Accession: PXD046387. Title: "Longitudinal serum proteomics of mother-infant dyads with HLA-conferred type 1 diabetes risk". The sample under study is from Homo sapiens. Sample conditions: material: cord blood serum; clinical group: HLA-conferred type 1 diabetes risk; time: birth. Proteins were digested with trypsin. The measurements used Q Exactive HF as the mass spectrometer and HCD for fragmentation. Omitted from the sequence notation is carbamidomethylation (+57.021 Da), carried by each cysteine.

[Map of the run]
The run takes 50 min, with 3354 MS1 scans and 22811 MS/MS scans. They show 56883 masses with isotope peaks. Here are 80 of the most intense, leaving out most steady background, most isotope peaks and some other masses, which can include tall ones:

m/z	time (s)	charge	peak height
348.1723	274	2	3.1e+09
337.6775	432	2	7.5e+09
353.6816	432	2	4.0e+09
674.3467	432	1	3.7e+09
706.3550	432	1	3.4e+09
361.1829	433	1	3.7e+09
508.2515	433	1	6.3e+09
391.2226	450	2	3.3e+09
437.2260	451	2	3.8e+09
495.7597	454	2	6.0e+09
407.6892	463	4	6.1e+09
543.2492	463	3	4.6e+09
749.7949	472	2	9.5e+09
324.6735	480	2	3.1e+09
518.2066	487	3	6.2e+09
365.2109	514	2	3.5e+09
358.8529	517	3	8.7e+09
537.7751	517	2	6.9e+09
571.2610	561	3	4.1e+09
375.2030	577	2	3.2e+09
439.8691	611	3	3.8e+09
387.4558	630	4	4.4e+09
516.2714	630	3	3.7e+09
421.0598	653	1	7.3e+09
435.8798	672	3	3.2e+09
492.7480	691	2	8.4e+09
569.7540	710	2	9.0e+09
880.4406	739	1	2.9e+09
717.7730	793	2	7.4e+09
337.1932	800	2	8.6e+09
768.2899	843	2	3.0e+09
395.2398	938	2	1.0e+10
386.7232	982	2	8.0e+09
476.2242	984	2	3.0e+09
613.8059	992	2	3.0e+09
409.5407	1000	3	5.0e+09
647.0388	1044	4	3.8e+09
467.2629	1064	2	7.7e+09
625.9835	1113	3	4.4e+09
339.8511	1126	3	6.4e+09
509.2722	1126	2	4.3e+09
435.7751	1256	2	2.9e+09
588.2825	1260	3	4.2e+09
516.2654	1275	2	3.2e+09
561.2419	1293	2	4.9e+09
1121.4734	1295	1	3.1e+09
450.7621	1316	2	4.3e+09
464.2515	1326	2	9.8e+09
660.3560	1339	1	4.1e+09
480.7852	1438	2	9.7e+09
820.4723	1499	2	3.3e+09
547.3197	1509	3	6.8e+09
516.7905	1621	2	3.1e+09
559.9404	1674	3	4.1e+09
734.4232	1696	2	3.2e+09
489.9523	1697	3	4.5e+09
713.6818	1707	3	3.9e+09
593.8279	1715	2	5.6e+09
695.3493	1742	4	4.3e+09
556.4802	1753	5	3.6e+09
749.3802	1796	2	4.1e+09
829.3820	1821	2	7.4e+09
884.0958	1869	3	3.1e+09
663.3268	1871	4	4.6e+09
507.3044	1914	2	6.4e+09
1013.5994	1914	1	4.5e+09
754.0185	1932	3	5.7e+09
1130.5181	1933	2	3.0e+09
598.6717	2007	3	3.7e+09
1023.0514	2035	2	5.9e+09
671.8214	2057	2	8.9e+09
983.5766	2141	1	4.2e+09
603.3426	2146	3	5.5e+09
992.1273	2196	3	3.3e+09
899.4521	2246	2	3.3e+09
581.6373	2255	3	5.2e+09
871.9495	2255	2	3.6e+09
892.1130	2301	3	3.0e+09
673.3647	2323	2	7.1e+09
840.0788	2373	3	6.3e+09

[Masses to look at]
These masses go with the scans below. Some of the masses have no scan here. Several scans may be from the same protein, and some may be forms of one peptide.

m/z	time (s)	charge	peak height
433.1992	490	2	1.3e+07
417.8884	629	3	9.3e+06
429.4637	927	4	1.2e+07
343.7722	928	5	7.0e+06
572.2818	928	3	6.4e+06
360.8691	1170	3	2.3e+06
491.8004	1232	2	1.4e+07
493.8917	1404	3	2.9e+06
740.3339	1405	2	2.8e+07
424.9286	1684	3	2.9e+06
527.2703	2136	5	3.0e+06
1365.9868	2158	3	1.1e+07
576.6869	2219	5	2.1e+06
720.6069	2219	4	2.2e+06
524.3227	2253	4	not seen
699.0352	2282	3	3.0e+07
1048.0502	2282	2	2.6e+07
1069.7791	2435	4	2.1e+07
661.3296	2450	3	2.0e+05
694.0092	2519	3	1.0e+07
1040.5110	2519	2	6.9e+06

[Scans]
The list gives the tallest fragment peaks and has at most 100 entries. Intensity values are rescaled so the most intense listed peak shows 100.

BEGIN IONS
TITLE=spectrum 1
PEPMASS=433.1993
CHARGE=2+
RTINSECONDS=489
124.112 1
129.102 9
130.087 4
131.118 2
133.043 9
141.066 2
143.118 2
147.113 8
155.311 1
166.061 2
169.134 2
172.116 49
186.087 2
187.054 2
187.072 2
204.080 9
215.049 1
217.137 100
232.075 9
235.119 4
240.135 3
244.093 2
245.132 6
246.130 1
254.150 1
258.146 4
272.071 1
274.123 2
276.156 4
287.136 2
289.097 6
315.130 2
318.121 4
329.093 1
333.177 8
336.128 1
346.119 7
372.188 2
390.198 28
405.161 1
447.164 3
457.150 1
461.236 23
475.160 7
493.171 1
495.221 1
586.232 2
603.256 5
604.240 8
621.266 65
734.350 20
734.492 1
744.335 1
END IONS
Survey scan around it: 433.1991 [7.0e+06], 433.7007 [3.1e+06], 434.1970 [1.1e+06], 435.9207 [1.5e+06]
Candidates, best first:
1. MICAGGEK (0.99)
Protein: Complement C1s subcomponent (C1S, P09871)
Peak annotations: y1-H2O+ at 129.102; y1-NH3+ at 130.087; imm C(cam) at 133.043; y1+ at 147.113; int. AGG at 186.087; int. GE at 187.072; int. CA-CO at 204.080; a2+ at 217.137; int. CA at 232.075; int. GGE at 244.093; b2+ at 245.132; y2-H2O+ at 258.146; int. IC at 274.123; y2+ at 276.156; int. CAG at 289.097; int. AGGE at 315.130; y3+ at 333.177; int. CAGG at 346.119; y4-H2O+ at 372.188; y4+ at 390.198; b3+ at 405.161; y5+ at 461.236; y6-H2O+ at 603.256; y6-NH3+ at 604.240; y6+ at 621.266; y7+ at 734.350

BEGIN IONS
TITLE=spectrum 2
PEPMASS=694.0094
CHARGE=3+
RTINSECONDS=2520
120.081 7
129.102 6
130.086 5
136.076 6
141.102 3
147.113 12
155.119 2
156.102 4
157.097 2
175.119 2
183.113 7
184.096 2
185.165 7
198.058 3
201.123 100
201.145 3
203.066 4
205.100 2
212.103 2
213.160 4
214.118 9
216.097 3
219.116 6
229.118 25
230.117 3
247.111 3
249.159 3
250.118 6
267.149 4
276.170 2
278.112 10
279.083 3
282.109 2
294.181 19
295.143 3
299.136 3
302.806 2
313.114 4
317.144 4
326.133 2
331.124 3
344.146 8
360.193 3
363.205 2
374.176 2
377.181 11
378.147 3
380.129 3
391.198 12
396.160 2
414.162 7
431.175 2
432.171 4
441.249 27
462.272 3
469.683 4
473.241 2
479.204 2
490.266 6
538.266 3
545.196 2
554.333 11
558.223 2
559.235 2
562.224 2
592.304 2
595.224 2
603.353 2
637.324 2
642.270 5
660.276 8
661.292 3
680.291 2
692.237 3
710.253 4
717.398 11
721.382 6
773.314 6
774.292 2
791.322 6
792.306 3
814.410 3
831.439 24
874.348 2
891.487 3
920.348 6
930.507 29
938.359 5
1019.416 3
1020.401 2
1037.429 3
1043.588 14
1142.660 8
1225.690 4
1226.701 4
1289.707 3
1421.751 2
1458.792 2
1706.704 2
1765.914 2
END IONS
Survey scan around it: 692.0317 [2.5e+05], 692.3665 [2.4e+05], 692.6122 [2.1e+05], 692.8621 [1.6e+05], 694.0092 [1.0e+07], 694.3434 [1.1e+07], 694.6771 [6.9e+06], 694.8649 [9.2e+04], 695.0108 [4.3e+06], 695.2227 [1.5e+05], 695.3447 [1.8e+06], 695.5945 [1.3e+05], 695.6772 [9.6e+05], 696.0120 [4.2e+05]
Candidates, best first:
1. DLDSQTMM(ox)VLVNYIFFK (0.99)
Protein: Alpha-1-antichymotrypsin (SERPINA3, P01011)
Peak annotations: imm F at 120.081; y1-H2O+ at 129.102; y1-NH3+ at 130.086; imm Y at 136.076; y1+ at 147.113; int. VL-CO at 185.165; a2+ at 201.123; int. DS at 203.066; int. VL at 213.160; int. VN at 214.118; int. SQ at 216.097; int. M(ox)V-CO at 219.116; b2+ at 229.118; int. M(ox)V at 247.111; int. NY-CO at 250.118; int. FF-CO at 267.149; y2-H2O+ at 276.170; int. NY at 278.112; int. MM(ox) at 279.083; y2+ at 294.181; int. FF at 295.143; int. SQT-H2O at 299.136; int. DSQ-H2O at 313.114; int. SQT at 317.144; b3-H2O+ at 326.133; int. DSQ at 331.124; b3+ at 344.146; int. M(ox)VL at 360.193; int. VNY at 377.181; int. TMM(ox) at 380.129; int. NYI at 391.198; b4+ at 431.175; int. DSQT at 432.171; y3+ at 441.249; int. LVNY at 490.266; int. NYIF at 538.266; y4+ at 554.333; b5+ at 559.235; b6-H2O+ at 642.270; b6+ at 660.276; y5+ at 717.398; b7-H2O+ at 773.314; b7-NH3+ at 774.292; b7+ at 791.322; y6-NH3+ at 814.410; y6+ at 831.439; b8-H2O+ at 920.348; y7+ at 930.507; b8+ at 938.359; b9-H2O+ at 1019.416; b9-NH3+ at 1020.401; b9+ at 1037.429; y8+ at 1043.588; y9+ at 1142.660; y10-CH4SO+ at 1225.690; y10-CH4SO+ iso1 at 1226.701; y10+ at 1289.707

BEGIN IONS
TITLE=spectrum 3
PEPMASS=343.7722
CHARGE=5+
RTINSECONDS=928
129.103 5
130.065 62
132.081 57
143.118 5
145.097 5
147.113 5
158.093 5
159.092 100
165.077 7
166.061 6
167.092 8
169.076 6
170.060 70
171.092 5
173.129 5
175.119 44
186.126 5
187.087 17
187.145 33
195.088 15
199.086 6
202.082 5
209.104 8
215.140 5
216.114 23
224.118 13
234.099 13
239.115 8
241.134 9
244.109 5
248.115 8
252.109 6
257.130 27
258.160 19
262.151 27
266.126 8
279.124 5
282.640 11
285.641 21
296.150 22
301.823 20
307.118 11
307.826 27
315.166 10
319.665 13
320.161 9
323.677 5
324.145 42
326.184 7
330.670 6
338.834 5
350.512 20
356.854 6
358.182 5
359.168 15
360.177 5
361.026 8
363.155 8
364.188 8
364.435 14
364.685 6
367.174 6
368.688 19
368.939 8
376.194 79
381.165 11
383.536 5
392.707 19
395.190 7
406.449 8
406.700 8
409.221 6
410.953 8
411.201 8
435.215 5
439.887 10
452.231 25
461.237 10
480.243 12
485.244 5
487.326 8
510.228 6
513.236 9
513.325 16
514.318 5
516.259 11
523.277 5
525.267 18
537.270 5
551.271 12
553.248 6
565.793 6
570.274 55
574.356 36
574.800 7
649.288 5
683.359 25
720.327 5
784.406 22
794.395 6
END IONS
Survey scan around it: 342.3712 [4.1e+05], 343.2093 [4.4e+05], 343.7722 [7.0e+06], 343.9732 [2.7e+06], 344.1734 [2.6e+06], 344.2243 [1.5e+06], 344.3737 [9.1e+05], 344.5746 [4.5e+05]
Candidates, best first:
1. GWHWVGAHTLGHNSR (0.99)
Protein: N-acetylmuramoyl-L-alanine amidase (PGLYRP2, Q96PD5)
Peak annotations: y1-NH3+ at 158.093; imm W at 159.092; int. GH-CO at 167.092; y1+ at 175.119; int. TL-CO at 187.145; int. GH at 195.088; int. NS at 202.082; int. AH at 209.104; int. TL at 215.140; a2+ at 216.114; int. HT at 239.115; b2+ at 244.109; int. HN at 252.109; y4++ at 257.130; y2+ at 262.151; int. GAH at 266.126; y5++ at 285.641; int. WH-CO at 296.150; y8+++ at 307.826; int. WH at 324.145; y10+++ at 350.512; y3-H2O+ at 358.182; y3-NH3+ at 359.168; b3-H2O+ at 363.155; int. GAHT at 367.174; y3+ at 376.194; b3+ at 381.165; y11+++ at 383.536; y7++ at 392.707; int. HTLG at 409.221; y8-H2O++ at 452.231; y8++ at 461.237; int. WHW at 510.228; y10-H2O++ at 516.259; y10++ at 525.267; y5-NH3+ at 553.248; y11-H2O++ at 565.793; y5+ at 570.274; y11++ at 574.800; y6+ at 683.359; y7+ at 784.406

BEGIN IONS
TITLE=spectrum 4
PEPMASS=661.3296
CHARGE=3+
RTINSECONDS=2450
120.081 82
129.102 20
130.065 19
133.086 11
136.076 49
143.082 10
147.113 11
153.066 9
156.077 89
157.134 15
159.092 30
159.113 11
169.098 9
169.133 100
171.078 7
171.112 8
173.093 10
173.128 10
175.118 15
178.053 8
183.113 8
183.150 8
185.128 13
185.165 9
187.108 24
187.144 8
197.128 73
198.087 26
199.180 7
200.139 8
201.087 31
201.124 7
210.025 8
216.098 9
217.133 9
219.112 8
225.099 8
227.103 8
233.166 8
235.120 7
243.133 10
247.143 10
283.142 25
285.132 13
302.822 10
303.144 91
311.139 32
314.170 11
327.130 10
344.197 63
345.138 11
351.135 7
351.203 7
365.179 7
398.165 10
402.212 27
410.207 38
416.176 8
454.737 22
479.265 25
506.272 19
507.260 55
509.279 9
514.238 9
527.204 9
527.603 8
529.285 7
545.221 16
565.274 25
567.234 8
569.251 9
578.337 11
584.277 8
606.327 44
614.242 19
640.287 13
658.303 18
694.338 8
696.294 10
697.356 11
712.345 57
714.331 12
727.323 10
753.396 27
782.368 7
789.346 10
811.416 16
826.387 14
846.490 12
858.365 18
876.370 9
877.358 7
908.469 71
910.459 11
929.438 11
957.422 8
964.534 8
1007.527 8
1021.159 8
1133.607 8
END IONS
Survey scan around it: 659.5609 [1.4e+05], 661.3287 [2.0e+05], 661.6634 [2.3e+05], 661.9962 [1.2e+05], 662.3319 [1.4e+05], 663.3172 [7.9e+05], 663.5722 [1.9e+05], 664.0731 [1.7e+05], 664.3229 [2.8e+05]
Candidates, best first:
1. GSAEAELMSVVPVFYVFH (0.99)
Protein: Complement C5 (C5, P01031)
Peak annotations: imm F at 120.081; imm Y at 136.076; y1+ at 156.077; b3-H2O+ at 198.087; b3+ at 216.098; y4++ at 283.142; y2-H2O+ at 285.132; y2+ at 303.144; int. AEL at 314.170; b4-H2O+ at 327.130; int. PVF at 344.197; b4+ at 345.138; b5-H2O+ at 398.165; y3+ at 402.212; int. VFY at 410.207; b5+ at 416.176; y7++ at 454.737; int. PVFY at 507.260; int. VFYV at 509.279; b6-H2O+ at 527.204; b6+ at 545.221; y4+ at 565.274; int. PVFYV at 606.327; b7-H2O+ at 640.287; b7+ at 658.303; y5+ at 712.345; int. PVFYVF at 753.396; b8+ at 789.346; y6+ at 811.416; b9-H2O+ at 858.365; b9+ at 876.370; y7+ at 908.469; y16-H2O++ at 910.459; b10-H2O+ at 957.422; y8+ at 1007.527

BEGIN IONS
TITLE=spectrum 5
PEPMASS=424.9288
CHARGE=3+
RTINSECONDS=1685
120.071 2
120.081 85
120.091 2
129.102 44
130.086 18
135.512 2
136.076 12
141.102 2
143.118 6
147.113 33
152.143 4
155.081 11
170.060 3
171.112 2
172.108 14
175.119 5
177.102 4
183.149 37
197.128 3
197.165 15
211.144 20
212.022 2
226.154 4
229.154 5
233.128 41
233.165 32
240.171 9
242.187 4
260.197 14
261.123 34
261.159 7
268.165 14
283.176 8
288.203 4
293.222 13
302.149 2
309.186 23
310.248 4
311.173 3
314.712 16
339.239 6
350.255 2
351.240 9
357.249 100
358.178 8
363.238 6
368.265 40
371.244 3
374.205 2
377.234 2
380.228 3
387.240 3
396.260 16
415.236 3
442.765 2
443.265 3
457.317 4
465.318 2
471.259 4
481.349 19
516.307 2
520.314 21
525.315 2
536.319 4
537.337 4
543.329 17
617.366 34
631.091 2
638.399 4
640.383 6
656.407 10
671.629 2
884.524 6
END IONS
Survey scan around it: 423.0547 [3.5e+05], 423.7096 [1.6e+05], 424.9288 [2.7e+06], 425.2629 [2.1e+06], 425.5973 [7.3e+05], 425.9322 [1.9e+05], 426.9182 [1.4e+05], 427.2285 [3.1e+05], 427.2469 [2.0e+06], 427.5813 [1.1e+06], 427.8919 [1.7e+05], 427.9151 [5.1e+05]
Candidates, best first:
1. FLKPGIPYPIK (0.99)
Protein: Complement C5 (C5, P01031)
Peak annotations: imm F at 120.081; y1-H2O+ at 129.102; y1-NH3+ at 130.086; imm Y at 136.076; int. GI-CO at 143.118; y1+ at 147.113; int. PG at 155.081; int. GI at 171.112; int. IP-CO at 183.149; int. IP at 211.144; int. KP at 226.154; int. PY-CO at 233.128; a2+ at 233.165; y2-H2O+ at 242.187; y2+ at 260.197; int. PY at 261.123; b2+ at 261.159; int. PGI at 268.165; int. KPG at 283.176; y5++ at 309.186; y3-H2O+ at 339.239; y3+ at 357.249; int. PYP at 358.178; b3-H2O+ at 371.244; int. IPY at 374.205; b7++ at 377.234; int. LKPG at 396.260; y8++ at 442.765; int. IPYP at 471.259; y4+ at 520.314; b5-H2O+ at 525.315; b5+ at 543.329; y5+ at 617.366; b6-H2O+ at 638.399; b6+ at 656.407; y8+ at 884.524

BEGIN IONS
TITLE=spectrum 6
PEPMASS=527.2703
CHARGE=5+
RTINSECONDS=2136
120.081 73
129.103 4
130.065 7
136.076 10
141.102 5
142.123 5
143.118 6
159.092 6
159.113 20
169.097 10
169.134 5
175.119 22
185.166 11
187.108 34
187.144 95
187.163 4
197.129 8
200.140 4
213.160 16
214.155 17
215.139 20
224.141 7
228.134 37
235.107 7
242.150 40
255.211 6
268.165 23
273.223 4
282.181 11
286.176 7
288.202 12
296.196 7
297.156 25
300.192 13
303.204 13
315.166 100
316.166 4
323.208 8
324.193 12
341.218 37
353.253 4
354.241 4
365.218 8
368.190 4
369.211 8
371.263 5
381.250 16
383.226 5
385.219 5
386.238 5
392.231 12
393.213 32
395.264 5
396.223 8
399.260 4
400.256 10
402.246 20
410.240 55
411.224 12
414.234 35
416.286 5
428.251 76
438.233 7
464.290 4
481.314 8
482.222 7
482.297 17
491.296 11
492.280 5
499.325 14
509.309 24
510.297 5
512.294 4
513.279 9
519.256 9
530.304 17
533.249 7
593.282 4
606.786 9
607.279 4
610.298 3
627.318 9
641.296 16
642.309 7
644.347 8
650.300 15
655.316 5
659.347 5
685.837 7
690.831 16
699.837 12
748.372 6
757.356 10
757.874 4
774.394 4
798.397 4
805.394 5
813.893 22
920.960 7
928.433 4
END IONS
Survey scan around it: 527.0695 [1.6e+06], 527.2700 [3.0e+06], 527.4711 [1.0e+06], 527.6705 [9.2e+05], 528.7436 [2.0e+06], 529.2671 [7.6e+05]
Candidates, best first:
1. TILDDLRAEDHFSVIDFNQNIR at M+1 (0.90)
Protein: Inter-alpha-trypsin inhibitor heavy chain H2 (ITIH2, P19823)
Peak annotations: imm F at 120.081; y1+ at 175.119; a2+ at 187.144; b2-H2O+ at 197.129; b2+ at 215.139; int. SVI-H2O at 282.181; y2+ at 288.202; int. SVI at 300.192; y3-NH3+ at 385.219; y3+ at 402.246; b7++ at 414.234; y4-H2O+ at 512.294; y4-NH3+ at 513.279; y4+ at 530.304; y5-NH3+ at 627.318; y5+ at 644.347; y6-NH3+ at 774.394; b16++ at 920.960

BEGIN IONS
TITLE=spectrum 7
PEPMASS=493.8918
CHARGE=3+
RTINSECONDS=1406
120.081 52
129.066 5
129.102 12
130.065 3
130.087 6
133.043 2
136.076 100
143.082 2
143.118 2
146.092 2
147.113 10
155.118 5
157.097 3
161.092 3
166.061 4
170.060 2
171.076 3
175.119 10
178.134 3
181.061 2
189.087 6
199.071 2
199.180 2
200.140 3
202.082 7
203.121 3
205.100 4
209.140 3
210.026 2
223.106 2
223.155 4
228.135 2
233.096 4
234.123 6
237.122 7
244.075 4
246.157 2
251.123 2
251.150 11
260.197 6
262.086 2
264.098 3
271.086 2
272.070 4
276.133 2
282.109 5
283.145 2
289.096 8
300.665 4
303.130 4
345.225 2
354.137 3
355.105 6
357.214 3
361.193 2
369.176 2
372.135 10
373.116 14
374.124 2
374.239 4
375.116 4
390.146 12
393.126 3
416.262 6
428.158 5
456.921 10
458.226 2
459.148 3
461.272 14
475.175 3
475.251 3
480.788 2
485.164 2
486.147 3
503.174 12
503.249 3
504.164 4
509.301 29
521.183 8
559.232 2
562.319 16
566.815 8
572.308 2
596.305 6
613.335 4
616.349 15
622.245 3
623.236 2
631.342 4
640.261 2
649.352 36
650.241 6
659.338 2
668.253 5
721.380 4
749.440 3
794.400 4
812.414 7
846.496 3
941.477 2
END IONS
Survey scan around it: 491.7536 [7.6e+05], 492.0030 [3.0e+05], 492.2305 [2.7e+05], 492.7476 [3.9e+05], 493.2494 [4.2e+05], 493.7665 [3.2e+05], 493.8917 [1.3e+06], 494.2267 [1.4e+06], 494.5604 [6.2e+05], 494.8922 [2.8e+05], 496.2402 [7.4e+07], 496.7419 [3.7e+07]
Candidates, best first:
1. QCTMFYSTSNIK (0.99)
Protein: Complement C5 (C5, P01031)
Peak annotations: imm F at 120.081; y1-H2O+ at 129.102; y1-NH3+ at 130.087; imm C(cam) at 133.043; imm Y at 136.076; y1+ at 147.113; int. ST-CO at 161.092; int. ST-H2O at 171.076; int. ST at 189.087; int. NI-CO at 200.140; int. SN at 202.082; int. TM-CO at 205.100; int. NI at 228.135; int. TM at 233.096; int. CT-H2O at 244.075; y2+ at 260.197; int. CT at 262.086; b2-H2O+ at 271.086; b2-NH3+ at 272.070; b2+ at 289.096; int. TSN at 303.130; y3-NH3+ at 357.214; b3-H2O+ at 372.135; b3-NH3+ at 373.116; y3+ at 374.239; int. CTM-H2O at 375.116; b3+ at 390.146; int. CTM at 393.126; y4+ at 461.272; b4-H2O+ at 503.174; b4+ at 521.183; y5+ at 562.319; y6-H2O+ at 631.342; a5+ at 640.261; y6+ at 649.352; b5-H2O+ at 650.241; b5+ at 668.253; y7-H2O+ at 794.400; y7+ at 812.414; y8-H2O+ at 941.477

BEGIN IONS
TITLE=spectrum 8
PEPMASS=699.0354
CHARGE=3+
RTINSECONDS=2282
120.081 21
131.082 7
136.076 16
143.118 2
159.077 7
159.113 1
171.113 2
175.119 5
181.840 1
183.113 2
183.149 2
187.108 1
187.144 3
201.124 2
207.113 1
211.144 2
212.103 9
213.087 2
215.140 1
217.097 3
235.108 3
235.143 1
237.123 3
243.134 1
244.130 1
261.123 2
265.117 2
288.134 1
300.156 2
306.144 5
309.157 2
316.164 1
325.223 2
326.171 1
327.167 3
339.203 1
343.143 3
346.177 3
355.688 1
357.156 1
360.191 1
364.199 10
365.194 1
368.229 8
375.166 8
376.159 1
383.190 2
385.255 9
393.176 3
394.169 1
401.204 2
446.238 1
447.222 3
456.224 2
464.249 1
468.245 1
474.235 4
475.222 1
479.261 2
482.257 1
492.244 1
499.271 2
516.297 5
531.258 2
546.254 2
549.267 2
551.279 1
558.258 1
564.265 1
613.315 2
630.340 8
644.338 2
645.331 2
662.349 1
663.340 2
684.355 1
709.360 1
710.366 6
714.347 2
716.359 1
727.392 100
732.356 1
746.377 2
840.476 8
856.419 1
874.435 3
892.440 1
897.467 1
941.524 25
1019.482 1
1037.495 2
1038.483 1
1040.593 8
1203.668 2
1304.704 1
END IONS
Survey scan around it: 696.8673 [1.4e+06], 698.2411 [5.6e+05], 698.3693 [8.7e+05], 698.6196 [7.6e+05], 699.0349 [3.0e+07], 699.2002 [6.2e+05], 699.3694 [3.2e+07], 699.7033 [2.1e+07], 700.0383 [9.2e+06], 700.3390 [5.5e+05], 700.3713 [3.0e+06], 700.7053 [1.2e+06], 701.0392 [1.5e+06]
Candidates, best first:
1. SAFSVGLETYVTIPNMPIR (0.99)
Protein: Adiponectin (ADIPOQ, Q15848)
Peak annotations: imm F at 120.081; a2+ at 131.082; imm Y at 136.076; int. GL-CO at 143.118; b2+ at 159.077; int. SV-CO at 159.113; int. GL at 171.113; y1+ at 175.119; int. VT-H2O at 183.113; int. IP-CO at 183.149; int. SV at 187.108; int. TI-CO at 187.144; int. VT at 201.124; int. FS-CO at 207.113; int. IP at 211.144; int. PN at 212.103; int. TI at 215.140; int. FS-H2O at 217.097; int. FS at 235.108; int. TY-CO at 237.123; int. LE at 243.134; int. SVG at 244.130; int. TY at 265.117; b3-H2O+ at 288.134; int. GLE at 300.156; b3+ at 306.144; int. PNM at 343.143; y6-NH3++ at 355.688; y6++ at 364.199; y3-NH3+ at 368.229; b4-H2O+ at 375.166; y3+ at 385.255; b4+ at 393.176; int. GLET at 401.204; a5+ at 464.249; b5-H2O+ at 474.235; b5+ at 492.244; y4-NH3+ at 499.271; y4+ at 516.297; b6-H2O+ at 531.258; b6+ at 549.267; y5-NH3+ at 613.315; y5+ at 630.340; b7-H2O+ at 644.338; b7+ at 662.349; y6-NH3+ at 710.366; y6+ at 727.392; y7+ at 840.476; b9-H2O+ at 874.435; b9+ at 892.440; y8+ at 941.524; b10-H2O+ at 1037.495; y9+ at 1040.593; y11+ at 1304.704

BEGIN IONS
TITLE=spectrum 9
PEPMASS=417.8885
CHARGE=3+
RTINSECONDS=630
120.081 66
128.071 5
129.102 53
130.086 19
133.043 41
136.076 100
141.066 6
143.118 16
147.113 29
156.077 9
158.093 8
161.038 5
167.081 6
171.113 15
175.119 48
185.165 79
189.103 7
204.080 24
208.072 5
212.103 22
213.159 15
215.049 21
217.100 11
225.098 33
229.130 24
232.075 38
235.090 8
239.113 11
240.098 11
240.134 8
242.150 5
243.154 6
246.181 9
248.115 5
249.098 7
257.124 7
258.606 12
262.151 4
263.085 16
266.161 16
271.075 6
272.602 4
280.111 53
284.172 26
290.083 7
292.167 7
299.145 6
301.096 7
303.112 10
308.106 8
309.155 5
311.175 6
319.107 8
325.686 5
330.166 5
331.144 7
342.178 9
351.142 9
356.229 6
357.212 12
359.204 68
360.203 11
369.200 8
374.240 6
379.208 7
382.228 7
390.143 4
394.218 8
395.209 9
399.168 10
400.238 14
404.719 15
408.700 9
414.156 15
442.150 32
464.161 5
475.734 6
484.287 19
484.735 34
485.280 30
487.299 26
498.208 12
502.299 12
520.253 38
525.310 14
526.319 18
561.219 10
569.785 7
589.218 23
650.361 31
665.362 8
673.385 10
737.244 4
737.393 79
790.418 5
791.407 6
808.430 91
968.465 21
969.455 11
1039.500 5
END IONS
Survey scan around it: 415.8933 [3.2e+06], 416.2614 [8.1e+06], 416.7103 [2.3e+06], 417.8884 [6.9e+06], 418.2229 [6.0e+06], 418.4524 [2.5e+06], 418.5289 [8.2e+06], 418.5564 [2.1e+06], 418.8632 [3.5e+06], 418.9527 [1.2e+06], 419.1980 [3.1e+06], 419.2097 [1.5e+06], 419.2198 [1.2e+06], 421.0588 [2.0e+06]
Candidates, best first:
1. IVACASYKPSR (0.99)
Protein: Complement C5 (C5, P01031)
Peak annotations: imm C(cam) at 133.043; imm Y at 136.076; y1-NH3+ at 158.093; y1+ at 175.119; a2+ at 185.165; b2+ at 213.159; y2+ at 262.151; int. CAS-H2O at 301.096; int. ACA at 303.112; int. CAS at 319.107; y5++ at 325.686; int. VAC at 331.144; y3-NH3+ at 342.178; y3+ at 359.204; y6++ at 369.200; int. ACAS at 390.143; y7++ at 404.719; y8-H2O++ at 475.734; y8++ at 484.735; y4+ at 487.299; y9++ at 520.253; y10++ at 569.785; y5+ at 650.361; y6+ at 737.393; y7-H2O+ at 790.418; y7-NH3+ at 791.407; y7+ at 808.430; y8+ at 968.465; y9+ at 1039.500

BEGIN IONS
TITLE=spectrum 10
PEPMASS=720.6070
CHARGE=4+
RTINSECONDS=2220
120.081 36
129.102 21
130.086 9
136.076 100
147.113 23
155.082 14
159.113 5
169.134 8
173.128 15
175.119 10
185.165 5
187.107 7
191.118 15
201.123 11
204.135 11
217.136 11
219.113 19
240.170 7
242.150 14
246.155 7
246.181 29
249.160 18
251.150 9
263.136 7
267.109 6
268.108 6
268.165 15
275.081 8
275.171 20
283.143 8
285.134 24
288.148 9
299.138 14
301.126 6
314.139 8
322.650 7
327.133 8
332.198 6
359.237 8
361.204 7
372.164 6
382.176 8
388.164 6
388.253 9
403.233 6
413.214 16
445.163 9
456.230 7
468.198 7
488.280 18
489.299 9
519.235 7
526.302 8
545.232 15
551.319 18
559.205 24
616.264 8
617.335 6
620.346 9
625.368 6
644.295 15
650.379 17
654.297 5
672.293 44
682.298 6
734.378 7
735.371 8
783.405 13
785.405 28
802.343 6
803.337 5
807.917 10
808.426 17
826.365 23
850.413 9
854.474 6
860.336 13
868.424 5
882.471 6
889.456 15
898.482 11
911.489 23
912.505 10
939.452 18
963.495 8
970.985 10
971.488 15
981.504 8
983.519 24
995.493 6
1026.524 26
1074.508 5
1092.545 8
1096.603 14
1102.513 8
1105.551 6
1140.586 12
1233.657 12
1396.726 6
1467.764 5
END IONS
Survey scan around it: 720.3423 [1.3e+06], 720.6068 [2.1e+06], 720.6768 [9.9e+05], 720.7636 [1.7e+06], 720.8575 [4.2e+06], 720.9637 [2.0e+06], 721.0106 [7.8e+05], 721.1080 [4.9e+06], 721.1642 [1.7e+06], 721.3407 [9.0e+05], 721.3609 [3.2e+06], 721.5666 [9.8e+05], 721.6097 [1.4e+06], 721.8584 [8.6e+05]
Candidates, best first:
1. FHCNIPGLYYFAYHITVYMKDVK (0.99)
Protein: Adiponectin (ADIPOQ, Q15848)
Peak annotations: imm F at 120.081; y1-H2O+ at 129.102; y1-NH3+ at 130.086; imm Y at 136.076; y1+ at 147.113; y2+ at 246.181; int. IPG at 268.165; b2+ at 285.134; y3+ at 361.204; int. AYH at 372.164; int. YFA at 382.176; int. CNI at 388.164; b3+ at 445.163; y4+ at 489.299; int. FAYH at 519.235; b4+ at 559.205; y10++ at 617.335; y5+ at 620.346; a5+ at 644.295; b5+ at 672.293; y12++ at 734.378; y6+ at 783.405; y13++ at 807.917; b7+ at 826.365; y7+ at 882.471; y14++ at 889.456; b8+ at 939.452; y15++ at 970.985; y15++ iso1 at 971.488; y8+ at 983.519; y9+ at 1096.603; b9+ at 1102.513; y10+ at 1233.657; y11+ at 1396.726; y12+ at 1467.764

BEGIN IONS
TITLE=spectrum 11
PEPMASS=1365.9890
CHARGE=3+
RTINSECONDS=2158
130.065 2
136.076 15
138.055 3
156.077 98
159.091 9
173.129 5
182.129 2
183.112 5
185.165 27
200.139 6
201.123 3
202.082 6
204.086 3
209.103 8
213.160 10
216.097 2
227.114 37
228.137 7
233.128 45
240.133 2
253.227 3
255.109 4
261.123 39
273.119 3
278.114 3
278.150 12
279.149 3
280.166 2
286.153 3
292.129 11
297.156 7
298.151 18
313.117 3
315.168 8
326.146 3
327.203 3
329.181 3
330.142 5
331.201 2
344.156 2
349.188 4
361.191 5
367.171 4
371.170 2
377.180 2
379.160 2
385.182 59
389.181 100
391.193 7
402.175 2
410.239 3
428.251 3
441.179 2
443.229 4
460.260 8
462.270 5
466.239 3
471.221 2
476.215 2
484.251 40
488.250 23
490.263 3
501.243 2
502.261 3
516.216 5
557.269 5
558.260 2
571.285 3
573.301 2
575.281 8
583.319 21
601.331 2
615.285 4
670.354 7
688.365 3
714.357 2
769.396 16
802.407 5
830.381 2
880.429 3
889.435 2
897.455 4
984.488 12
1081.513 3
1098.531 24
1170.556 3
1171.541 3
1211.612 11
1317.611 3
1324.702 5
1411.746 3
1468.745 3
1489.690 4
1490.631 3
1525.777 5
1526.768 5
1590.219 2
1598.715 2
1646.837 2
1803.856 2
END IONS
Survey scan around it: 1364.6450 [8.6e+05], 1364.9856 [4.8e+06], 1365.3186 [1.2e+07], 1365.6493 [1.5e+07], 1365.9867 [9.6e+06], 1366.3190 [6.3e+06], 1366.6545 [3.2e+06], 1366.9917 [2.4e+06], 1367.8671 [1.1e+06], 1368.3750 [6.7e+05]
Candidates, best first:
1. AGEVHTGTTIMAVEFDGGVVMGSDSRVSAGEAVVN(deam)RVFDK (0.30)
2. LSPEQEGQLM(ox)PRYEELAESVEEYVLDMLRDQLNR (0.20)
3. AGEVHTGTTIMAVEFDGGVVMGSDSRVSAGEAVVNRVFDK at M+1 (0.10)
Protein: Proteasome subunit beta type-9 (PSMB9, P28065), if the peptide is right
Peak annotations for the leading candidate: b6++ at 298.151; b8++ at 377.180; y3-H2O+ at 391.193; b10++ at 484.251; y4-H2O+ at 490.263; b16++ at 830.381; b11+ at 1098.531; b15-H2O+ at 1526.768

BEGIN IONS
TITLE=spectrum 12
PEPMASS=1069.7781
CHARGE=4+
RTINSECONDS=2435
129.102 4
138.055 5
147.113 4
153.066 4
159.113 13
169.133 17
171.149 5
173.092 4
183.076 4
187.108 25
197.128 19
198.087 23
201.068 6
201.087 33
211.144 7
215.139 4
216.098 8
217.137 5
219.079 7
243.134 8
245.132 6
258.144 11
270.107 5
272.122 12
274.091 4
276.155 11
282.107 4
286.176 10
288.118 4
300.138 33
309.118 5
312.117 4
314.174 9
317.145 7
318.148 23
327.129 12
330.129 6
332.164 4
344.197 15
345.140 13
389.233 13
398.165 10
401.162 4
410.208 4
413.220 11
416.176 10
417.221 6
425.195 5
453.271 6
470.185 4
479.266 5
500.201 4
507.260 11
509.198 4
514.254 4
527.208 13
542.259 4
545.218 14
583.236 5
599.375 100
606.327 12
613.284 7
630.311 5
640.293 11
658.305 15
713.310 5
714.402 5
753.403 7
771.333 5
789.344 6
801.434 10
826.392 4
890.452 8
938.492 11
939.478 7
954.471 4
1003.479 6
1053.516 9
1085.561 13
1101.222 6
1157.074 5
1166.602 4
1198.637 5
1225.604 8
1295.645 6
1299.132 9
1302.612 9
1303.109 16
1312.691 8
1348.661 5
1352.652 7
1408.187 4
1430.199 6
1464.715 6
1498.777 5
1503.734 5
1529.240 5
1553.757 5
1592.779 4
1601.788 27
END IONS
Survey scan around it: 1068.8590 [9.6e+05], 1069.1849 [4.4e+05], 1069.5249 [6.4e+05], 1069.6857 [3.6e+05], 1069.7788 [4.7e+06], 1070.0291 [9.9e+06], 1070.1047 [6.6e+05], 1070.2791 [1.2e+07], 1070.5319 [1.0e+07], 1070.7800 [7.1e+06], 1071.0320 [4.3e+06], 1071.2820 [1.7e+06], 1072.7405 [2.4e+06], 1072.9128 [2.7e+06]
Compared with scan 4, this peptide measures about 2294.12 Da heavier. The peaks in common include that scan's b3+, b4+, b5+, b6+, b7+ and b8+. Shifted by that mass, divided by the ion's charge: that scan's y4++ to 1430.199 (y23++ here), y7++ to 1601.788 (y26++ here).
Candidates, best first:
1. GSAEAELMSVVPVFYVFHYLETGNHWNIFHSDPLIEK (0.99)
Protein: Complement C5 (C5, P01031)
Peak annotations: y1-H2O+ at 129.102; y1+ at 147.113; int. SV-CO at 159.113; int. VP-CO at 169.133; int. AE-CO at 173.092; int. AE-H2O at 183.076; int. SV at 187.108; int. VP at 197.128; b3-H2O+ at 198.087; int. MS-H2O at 201.068; int. AE at 201.087; int. PL at 211.144; int. EL-CO at 215.139; b3+ at 216.098; int. LM-CO at 217.137; int. MS at 219.079; int. EL at 243.134; int. LM at 245.132; y2-H2O+ at 258.144; int. SAE-H2O at 270.107; int. AEA at 272.122; y2+ at 276.155; int. SVV at 286.176; int. SAE at 288.118; int. MSV-H2O at 300.138; int. EAE-H2O at 312.117; a4+ at 317.145; int. MSV at 318.148; b4-H2O+ at 327.129; int. EAE at 330.129; int. LMS at 332.164; int. PVF at 344.197; b4+ at 345.140; b5-H2O+ at 398.165; int. VFY at 410.208; b5+ at 416.176; int. PLIE at 453.271; int. PVFY at 507.260; b6-H2O+ at 527.208; b6+ at 545.218; y5+ at 599.375; int. PVFYV at 606.327; a7+ at 630.311; b7-H2O+ at 640.293; b7+ at 658.305; y6+ at 714.402; b8-H2O+ at 771.333; b8+ at 789.344; y7+ at 801.434; y8+ at 938.492; y16++ at 954.471; y9+ at 1085.561; y27+++ at 1101.222; y19++ at 1157.074; y10+ at 1198.637; y20++ at 1225.604; y21++ at 1299.132; y11+ at 1312.691; y22++ at 1348.661; y23++ at 1430.199; y12+ at 1498.777; y24++ at 1503.734; y26-H2O++ at 1592.779; y26++ at 1601.788

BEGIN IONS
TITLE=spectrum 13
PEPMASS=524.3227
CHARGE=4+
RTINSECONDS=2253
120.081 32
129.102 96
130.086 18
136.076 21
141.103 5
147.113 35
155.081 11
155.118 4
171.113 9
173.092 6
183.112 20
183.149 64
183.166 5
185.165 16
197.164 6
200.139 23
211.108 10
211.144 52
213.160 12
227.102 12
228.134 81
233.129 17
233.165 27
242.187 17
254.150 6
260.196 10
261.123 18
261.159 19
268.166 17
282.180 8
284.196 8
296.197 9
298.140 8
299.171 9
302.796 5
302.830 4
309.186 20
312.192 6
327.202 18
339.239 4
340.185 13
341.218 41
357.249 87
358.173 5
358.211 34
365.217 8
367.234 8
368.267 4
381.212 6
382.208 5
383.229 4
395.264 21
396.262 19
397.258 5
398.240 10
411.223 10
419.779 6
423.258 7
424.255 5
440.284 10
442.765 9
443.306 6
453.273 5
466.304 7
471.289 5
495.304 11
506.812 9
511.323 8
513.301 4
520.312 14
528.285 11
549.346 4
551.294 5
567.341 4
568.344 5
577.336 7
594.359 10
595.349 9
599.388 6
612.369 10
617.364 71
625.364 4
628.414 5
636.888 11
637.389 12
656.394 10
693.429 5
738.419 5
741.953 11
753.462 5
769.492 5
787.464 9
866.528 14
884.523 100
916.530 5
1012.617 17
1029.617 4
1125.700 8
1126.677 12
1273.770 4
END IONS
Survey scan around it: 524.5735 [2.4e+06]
Compared with scan 5, this peptide measures about 821.50 Da heavier. The peaks in common include scan 5's y1+, y2+, y3+, y4+, y5+, y5++, y8+ and y8++.
Candidates, best first:
1. LNLVATPLFLKPGIPYPIK (0.99)
Protein: Complement C5 (C5, P01031)
Peak annotations: imm F at 120.081; y1-H2O+ at 129.102; y1-NH3+ at 130.086; imm Y at 136.076; y1+ at 147.113; int. PG at 155.081; int. VA at 171.113; int. AT at 173.092; int. PL-CO at 183.149; int. LV-CO at 185.165; a2+ at 200.139; b2-NH3+ at 211.108; int. PL at 211.144; int. LV at 213.160; b2+ at 228.134; int. PY-CO at 233.129; int. LF-CO at 233.165; y2-H2O+ at 242.187; y2+ at 260.196; int. PY at 261.123; int. LF at 261.159; int. PGI at 268.166; int. LVA at 284.196; y5++ at 309.186; int. TPL at 312.192; int. NLV at 327.202; y3-H2O+ at 339.239; b3+ at 341.218; y3+ at 357.249; int. PYP at 358.173; int. PLF at 358.211; int. PGIP at 365.217; int. ATPL at 383.229; int. LKPG at 396.262; int. NLVA at 398.240; b4-NH3+ at 423.258; b4+ at 440.284; y8++ at 442.765; y9++ at 506.812; b5+ at 511.323; y4+ at 520.312; b6-H2O+ at 594.359; b6-NH3+ at 595.349; int. PLFLK at 599.388; b6+ at 612.369; y5+ at 617.364; y11++ at 636.888; y11++ iso1 at 637.389; y12++ at 693.429; y13++ at 741.953; y7+ at 787.464; y8+ at 884.523; y9+ at 1012.617; y10+ at 1125.700

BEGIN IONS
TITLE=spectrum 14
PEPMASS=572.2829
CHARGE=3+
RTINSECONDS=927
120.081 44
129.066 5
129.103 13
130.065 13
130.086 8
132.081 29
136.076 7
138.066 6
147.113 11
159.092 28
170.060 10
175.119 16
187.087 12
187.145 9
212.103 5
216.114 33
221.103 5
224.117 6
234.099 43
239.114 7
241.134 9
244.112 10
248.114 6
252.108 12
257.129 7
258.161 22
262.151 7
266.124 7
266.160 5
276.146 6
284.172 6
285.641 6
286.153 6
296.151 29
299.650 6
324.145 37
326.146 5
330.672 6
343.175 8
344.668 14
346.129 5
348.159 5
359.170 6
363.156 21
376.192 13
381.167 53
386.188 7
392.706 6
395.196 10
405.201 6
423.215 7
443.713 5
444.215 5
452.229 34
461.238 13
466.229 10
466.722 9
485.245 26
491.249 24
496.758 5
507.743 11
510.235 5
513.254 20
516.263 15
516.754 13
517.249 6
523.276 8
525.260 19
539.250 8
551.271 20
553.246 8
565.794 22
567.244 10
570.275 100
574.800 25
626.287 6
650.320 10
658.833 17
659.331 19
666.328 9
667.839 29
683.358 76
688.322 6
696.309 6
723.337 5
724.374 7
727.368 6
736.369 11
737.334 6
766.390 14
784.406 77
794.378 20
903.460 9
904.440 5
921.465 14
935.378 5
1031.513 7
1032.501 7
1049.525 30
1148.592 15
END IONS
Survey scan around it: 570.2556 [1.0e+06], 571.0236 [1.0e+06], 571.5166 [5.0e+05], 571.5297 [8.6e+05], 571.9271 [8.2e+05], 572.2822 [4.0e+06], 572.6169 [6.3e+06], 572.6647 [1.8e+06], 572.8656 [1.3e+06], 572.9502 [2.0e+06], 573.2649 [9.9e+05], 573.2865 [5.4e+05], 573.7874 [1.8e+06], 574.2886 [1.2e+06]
The same neutral mass as scan 3, in a different charge state and at about the same time. Shared peaks include scan 3's y5+, y5++, y6+, y7+, y7++, y8++, y10++ and y11++.
Candidates, best first:
1. GWHWVGAHTLGHNSR (0.99)
Protein: N-acetylmuramoyl-L-alanine amidase (PGLYRP2, Q96PD5)
Peak annotations: int. GA at 129.066; imm W at 159.092; y1+ at 175.119; a2+ at 216.114; int. HT-H2O at 221.103; int. HT at 239.114; b2+ at 244.112; int. HN at 252.108; y4++ at 257.129; int. WV-CO at 258.161; y2+ at 262.151; int. GAH at 266.124; y5++ at 285.641; int. WV at 286.153; int. WH-CO at 296.151; int. WH at 324.145; int. WVG at 343.175; y3-NH3+ at 359.170; b3-H2O+ at 363.156; y3+ at 376.192; b3+ at 381.167; y7++ at 392.706; int. HWV at 423.215; y8-H2O++ at 452.229; y8++ at 461.238; y13+++ at 491.249; y9++ at 496.758; b9-H2O++ at 507.743; y4+ at 513.254; y10-H2O++ at 516.263; y10-NH3++ at 516.754; y10++ at 525.260; a4+ at 539.250; y5-NH3+ at 553.246; y11-H2O++ at 565.794; b4+ at 567.244; y5+ at 570.275; y11++ at 574.800; y12-H2O++ at 658.833; y12-NH3++ at 659.331; y6-NH3+ at 666.328; y12++ at 667.839; y6+ at 683.358; b6+ at 723.337; y13-H2O++ at 727.368; y13++ at 736.369; y7-H2O+ at 766.390; y7+ at 784.406; b7+ at 794.378; y8-H2O+ at 903.460; y8-NH3+ at 904.440; y8+ at 921.465; y10-H2O+ at 1031.513; y10-NH3+ at 1032.501; y10+ at 1049.525; y11+ at 1148.592

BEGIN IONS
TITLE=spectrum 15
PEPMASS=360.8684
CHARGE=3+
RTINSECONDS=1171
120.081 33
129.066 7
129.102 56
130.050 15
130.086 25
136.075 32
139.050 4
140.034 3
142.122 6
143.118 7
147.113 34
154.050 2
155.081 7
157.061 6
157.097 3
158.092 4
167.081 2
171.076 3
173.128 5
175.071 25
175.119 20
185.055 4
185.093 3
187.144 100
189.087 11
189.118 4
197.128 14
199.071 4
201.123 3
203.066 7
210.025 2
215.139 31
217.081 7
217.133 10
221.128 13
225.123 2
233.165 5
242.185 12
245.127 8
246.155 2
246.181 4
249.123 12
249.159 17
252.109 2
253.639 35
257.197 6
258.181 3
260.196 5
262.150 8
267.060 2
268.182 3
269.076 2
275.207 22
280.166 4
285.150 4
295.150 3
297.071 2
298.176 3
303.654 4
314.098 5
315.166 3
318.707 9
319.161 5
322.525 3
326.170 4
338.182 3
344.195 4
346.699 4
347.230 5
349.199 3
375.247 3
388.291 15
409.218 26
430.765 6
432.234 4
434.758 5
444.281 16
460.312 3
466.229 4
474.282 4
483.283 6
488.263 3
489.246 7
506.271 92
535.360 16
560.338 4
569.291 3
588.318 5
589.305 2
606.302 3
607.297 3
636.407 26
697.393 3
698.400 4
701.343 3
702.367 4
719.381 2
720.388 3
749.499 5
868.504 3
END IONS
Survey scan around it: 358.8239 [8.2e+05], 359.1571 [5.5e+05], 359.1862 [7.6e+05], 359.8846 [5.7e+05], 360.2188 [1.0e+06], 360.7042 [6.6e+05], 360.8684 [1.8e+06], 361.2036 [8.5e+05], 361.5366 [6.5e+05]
Candidates, best first:
1. DSEITFIKK (0.99)
Protein: Complement C5 (C5, P01031)
Peak annotations: imm F at 120.081; y1-H2O+ at 129.102; y1-NH3+ at 130.086; y1+ at 147.113; a2+ at 175.071; b2-H2O+ at 185.055; b2+ at 203.066; y2-H2O+ at 257.197; y2-NH3+ at 258.181; y4++ at 268.182; y2+ at 275.207; b3-H2O+ at 314.098; y5++ at 318.707; y8+++ at 322.525; y6++ at 375.247; y3+ at 388.291; y7-H2O++ at 430.765; y8-H2O++ at 474.282; y8++ at 483.283; y4+ at 535.360; y5+ at 636.407

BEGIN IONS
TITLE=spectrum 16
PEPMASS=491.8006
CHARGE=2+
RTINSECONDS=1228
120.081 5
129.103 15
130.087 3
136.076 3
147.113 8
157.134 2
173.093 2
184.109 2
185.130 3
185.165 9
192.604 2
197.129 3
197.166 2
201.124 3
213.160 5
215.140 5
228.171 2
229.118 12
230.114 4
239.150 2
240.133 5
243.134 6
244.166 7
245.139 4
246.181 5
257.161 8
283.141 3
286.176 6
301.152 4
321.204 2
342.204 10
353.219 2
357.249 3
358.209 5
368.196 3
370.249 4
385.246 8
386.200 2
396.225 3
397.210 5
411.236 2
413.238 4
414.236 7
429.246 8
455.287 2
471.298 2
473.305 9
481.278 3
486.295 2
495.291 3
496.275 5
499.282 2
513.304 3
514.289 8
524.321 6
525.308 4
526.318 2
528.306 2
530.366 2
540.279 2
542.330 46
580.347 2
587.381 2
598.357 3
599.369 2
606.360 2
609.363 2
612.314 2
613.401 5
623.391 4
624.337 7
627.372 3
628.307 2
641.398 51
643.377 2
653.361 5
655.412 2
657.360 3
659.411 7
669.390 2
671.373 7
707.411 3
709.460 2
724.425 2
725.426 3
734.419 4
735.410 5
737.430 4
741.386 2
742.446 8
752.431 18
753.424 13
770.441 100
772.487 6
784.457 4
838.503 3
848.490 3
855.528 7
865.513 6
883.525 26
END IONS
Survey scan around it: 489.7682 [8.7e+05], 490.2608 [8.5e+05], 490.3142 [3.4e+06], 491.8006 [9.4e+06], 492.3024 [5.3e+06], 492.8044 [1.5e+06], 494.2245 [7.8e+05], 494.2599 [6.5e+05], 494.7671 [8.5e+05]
Candidates, best first:
1. VILGNELPK (0.99)
Protein: Proteasome subunit beta type-9 (PSMB9, P28065)
Peak annotations: y1-H2O+ at 129.103; y1-NH3+ at 130.087; y1+ at 147.113; a2+ at 185.165; b2+ at 213.160; y2+ at 244.166; y3+ at 357.249; y4+ at 486.295; y6+ at 657.360; y7-H2O+ at 752.431; y7+ at 770.441; y8-H2O+ at 865.513; y8+ at 883.525

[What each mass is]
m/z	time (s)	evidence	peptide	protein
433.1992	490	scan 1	MICAGGEK	C1S
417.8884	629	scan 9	IVACASYKPSR	C5
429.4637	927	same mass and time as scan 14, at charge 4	GWHWVGAHTLGHNSR	PGLYRP2
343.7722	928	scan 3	GWHWVGAHTLGHNSR	PGLYRP2
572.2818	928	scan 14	GWHWVGAHTLGHNSR	PGLYRP2
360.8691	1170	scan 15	DSEITFIKK	C5
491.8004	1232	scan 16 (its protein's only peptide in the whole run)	VILGNELPK	PSMB9 (rests on one peptide)
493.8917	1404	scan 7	QCTMFYSTSNIK	C5
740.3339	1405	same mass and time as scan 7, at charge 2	QCTMFYSTSNIK	C5
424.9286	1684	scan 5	FLKPGIPYPIK	C5
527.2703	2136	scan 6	TILDDLRAEDHFSVIDFNQNIR at M+1	ITIH2
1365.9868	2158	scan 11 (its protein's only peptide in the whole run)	AGEVHTGTTIMAVEFDGGVVMGSDSRVSAGEAVVN(deam)RVFDK (only a guess)	PSMB9, if the peptide is right (rests on one peptide)
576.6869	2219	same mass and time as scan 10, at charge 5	FHCNIPGLYYFAYHITVYMKDVK	ADIPOQ
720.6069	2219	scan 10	FHCNIPGLYYFAYHITVYMKDVK	ADIPOQ
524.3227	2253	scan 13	LNLVATPLFLKPGIPYPIK	C5
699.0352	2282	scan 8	SAFSVGLETYVTIPNMPIR	ADIPOQ
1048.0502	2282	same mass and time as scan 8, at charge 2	SAFSVGLETYVTIPNMPIR	ADIPOQ
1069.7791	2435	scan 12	GSAEAELMSVVPVFYVFHYLETGNHWNIFHSDPLIEK	C5
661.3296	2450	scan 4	GSAEAELMSVVPVFYVFH	C5
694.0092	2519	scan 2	DLDSQTMM(ox)VLVNYIFFK	SERPINA3
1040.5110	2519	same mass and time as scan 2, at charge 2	DLDSQTMM(ox)VLVNYIFFK	SERPINA3

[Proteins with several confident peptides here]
- Scans 4, 5, 7, 9, 12, 13 and 15: 7 peptides of Complement C5 (C5, P01031). These scans cover residues 354-372, 1006-1042, 1402-1412, 1504-1515 and 1595-1603 of its 1676 residues.
- Scans 8 and 10: 2 peptides of Adiponectin (ADIPOQ, Q15848). These scans cover residues 113-131 and 150-172 of its 244 residues.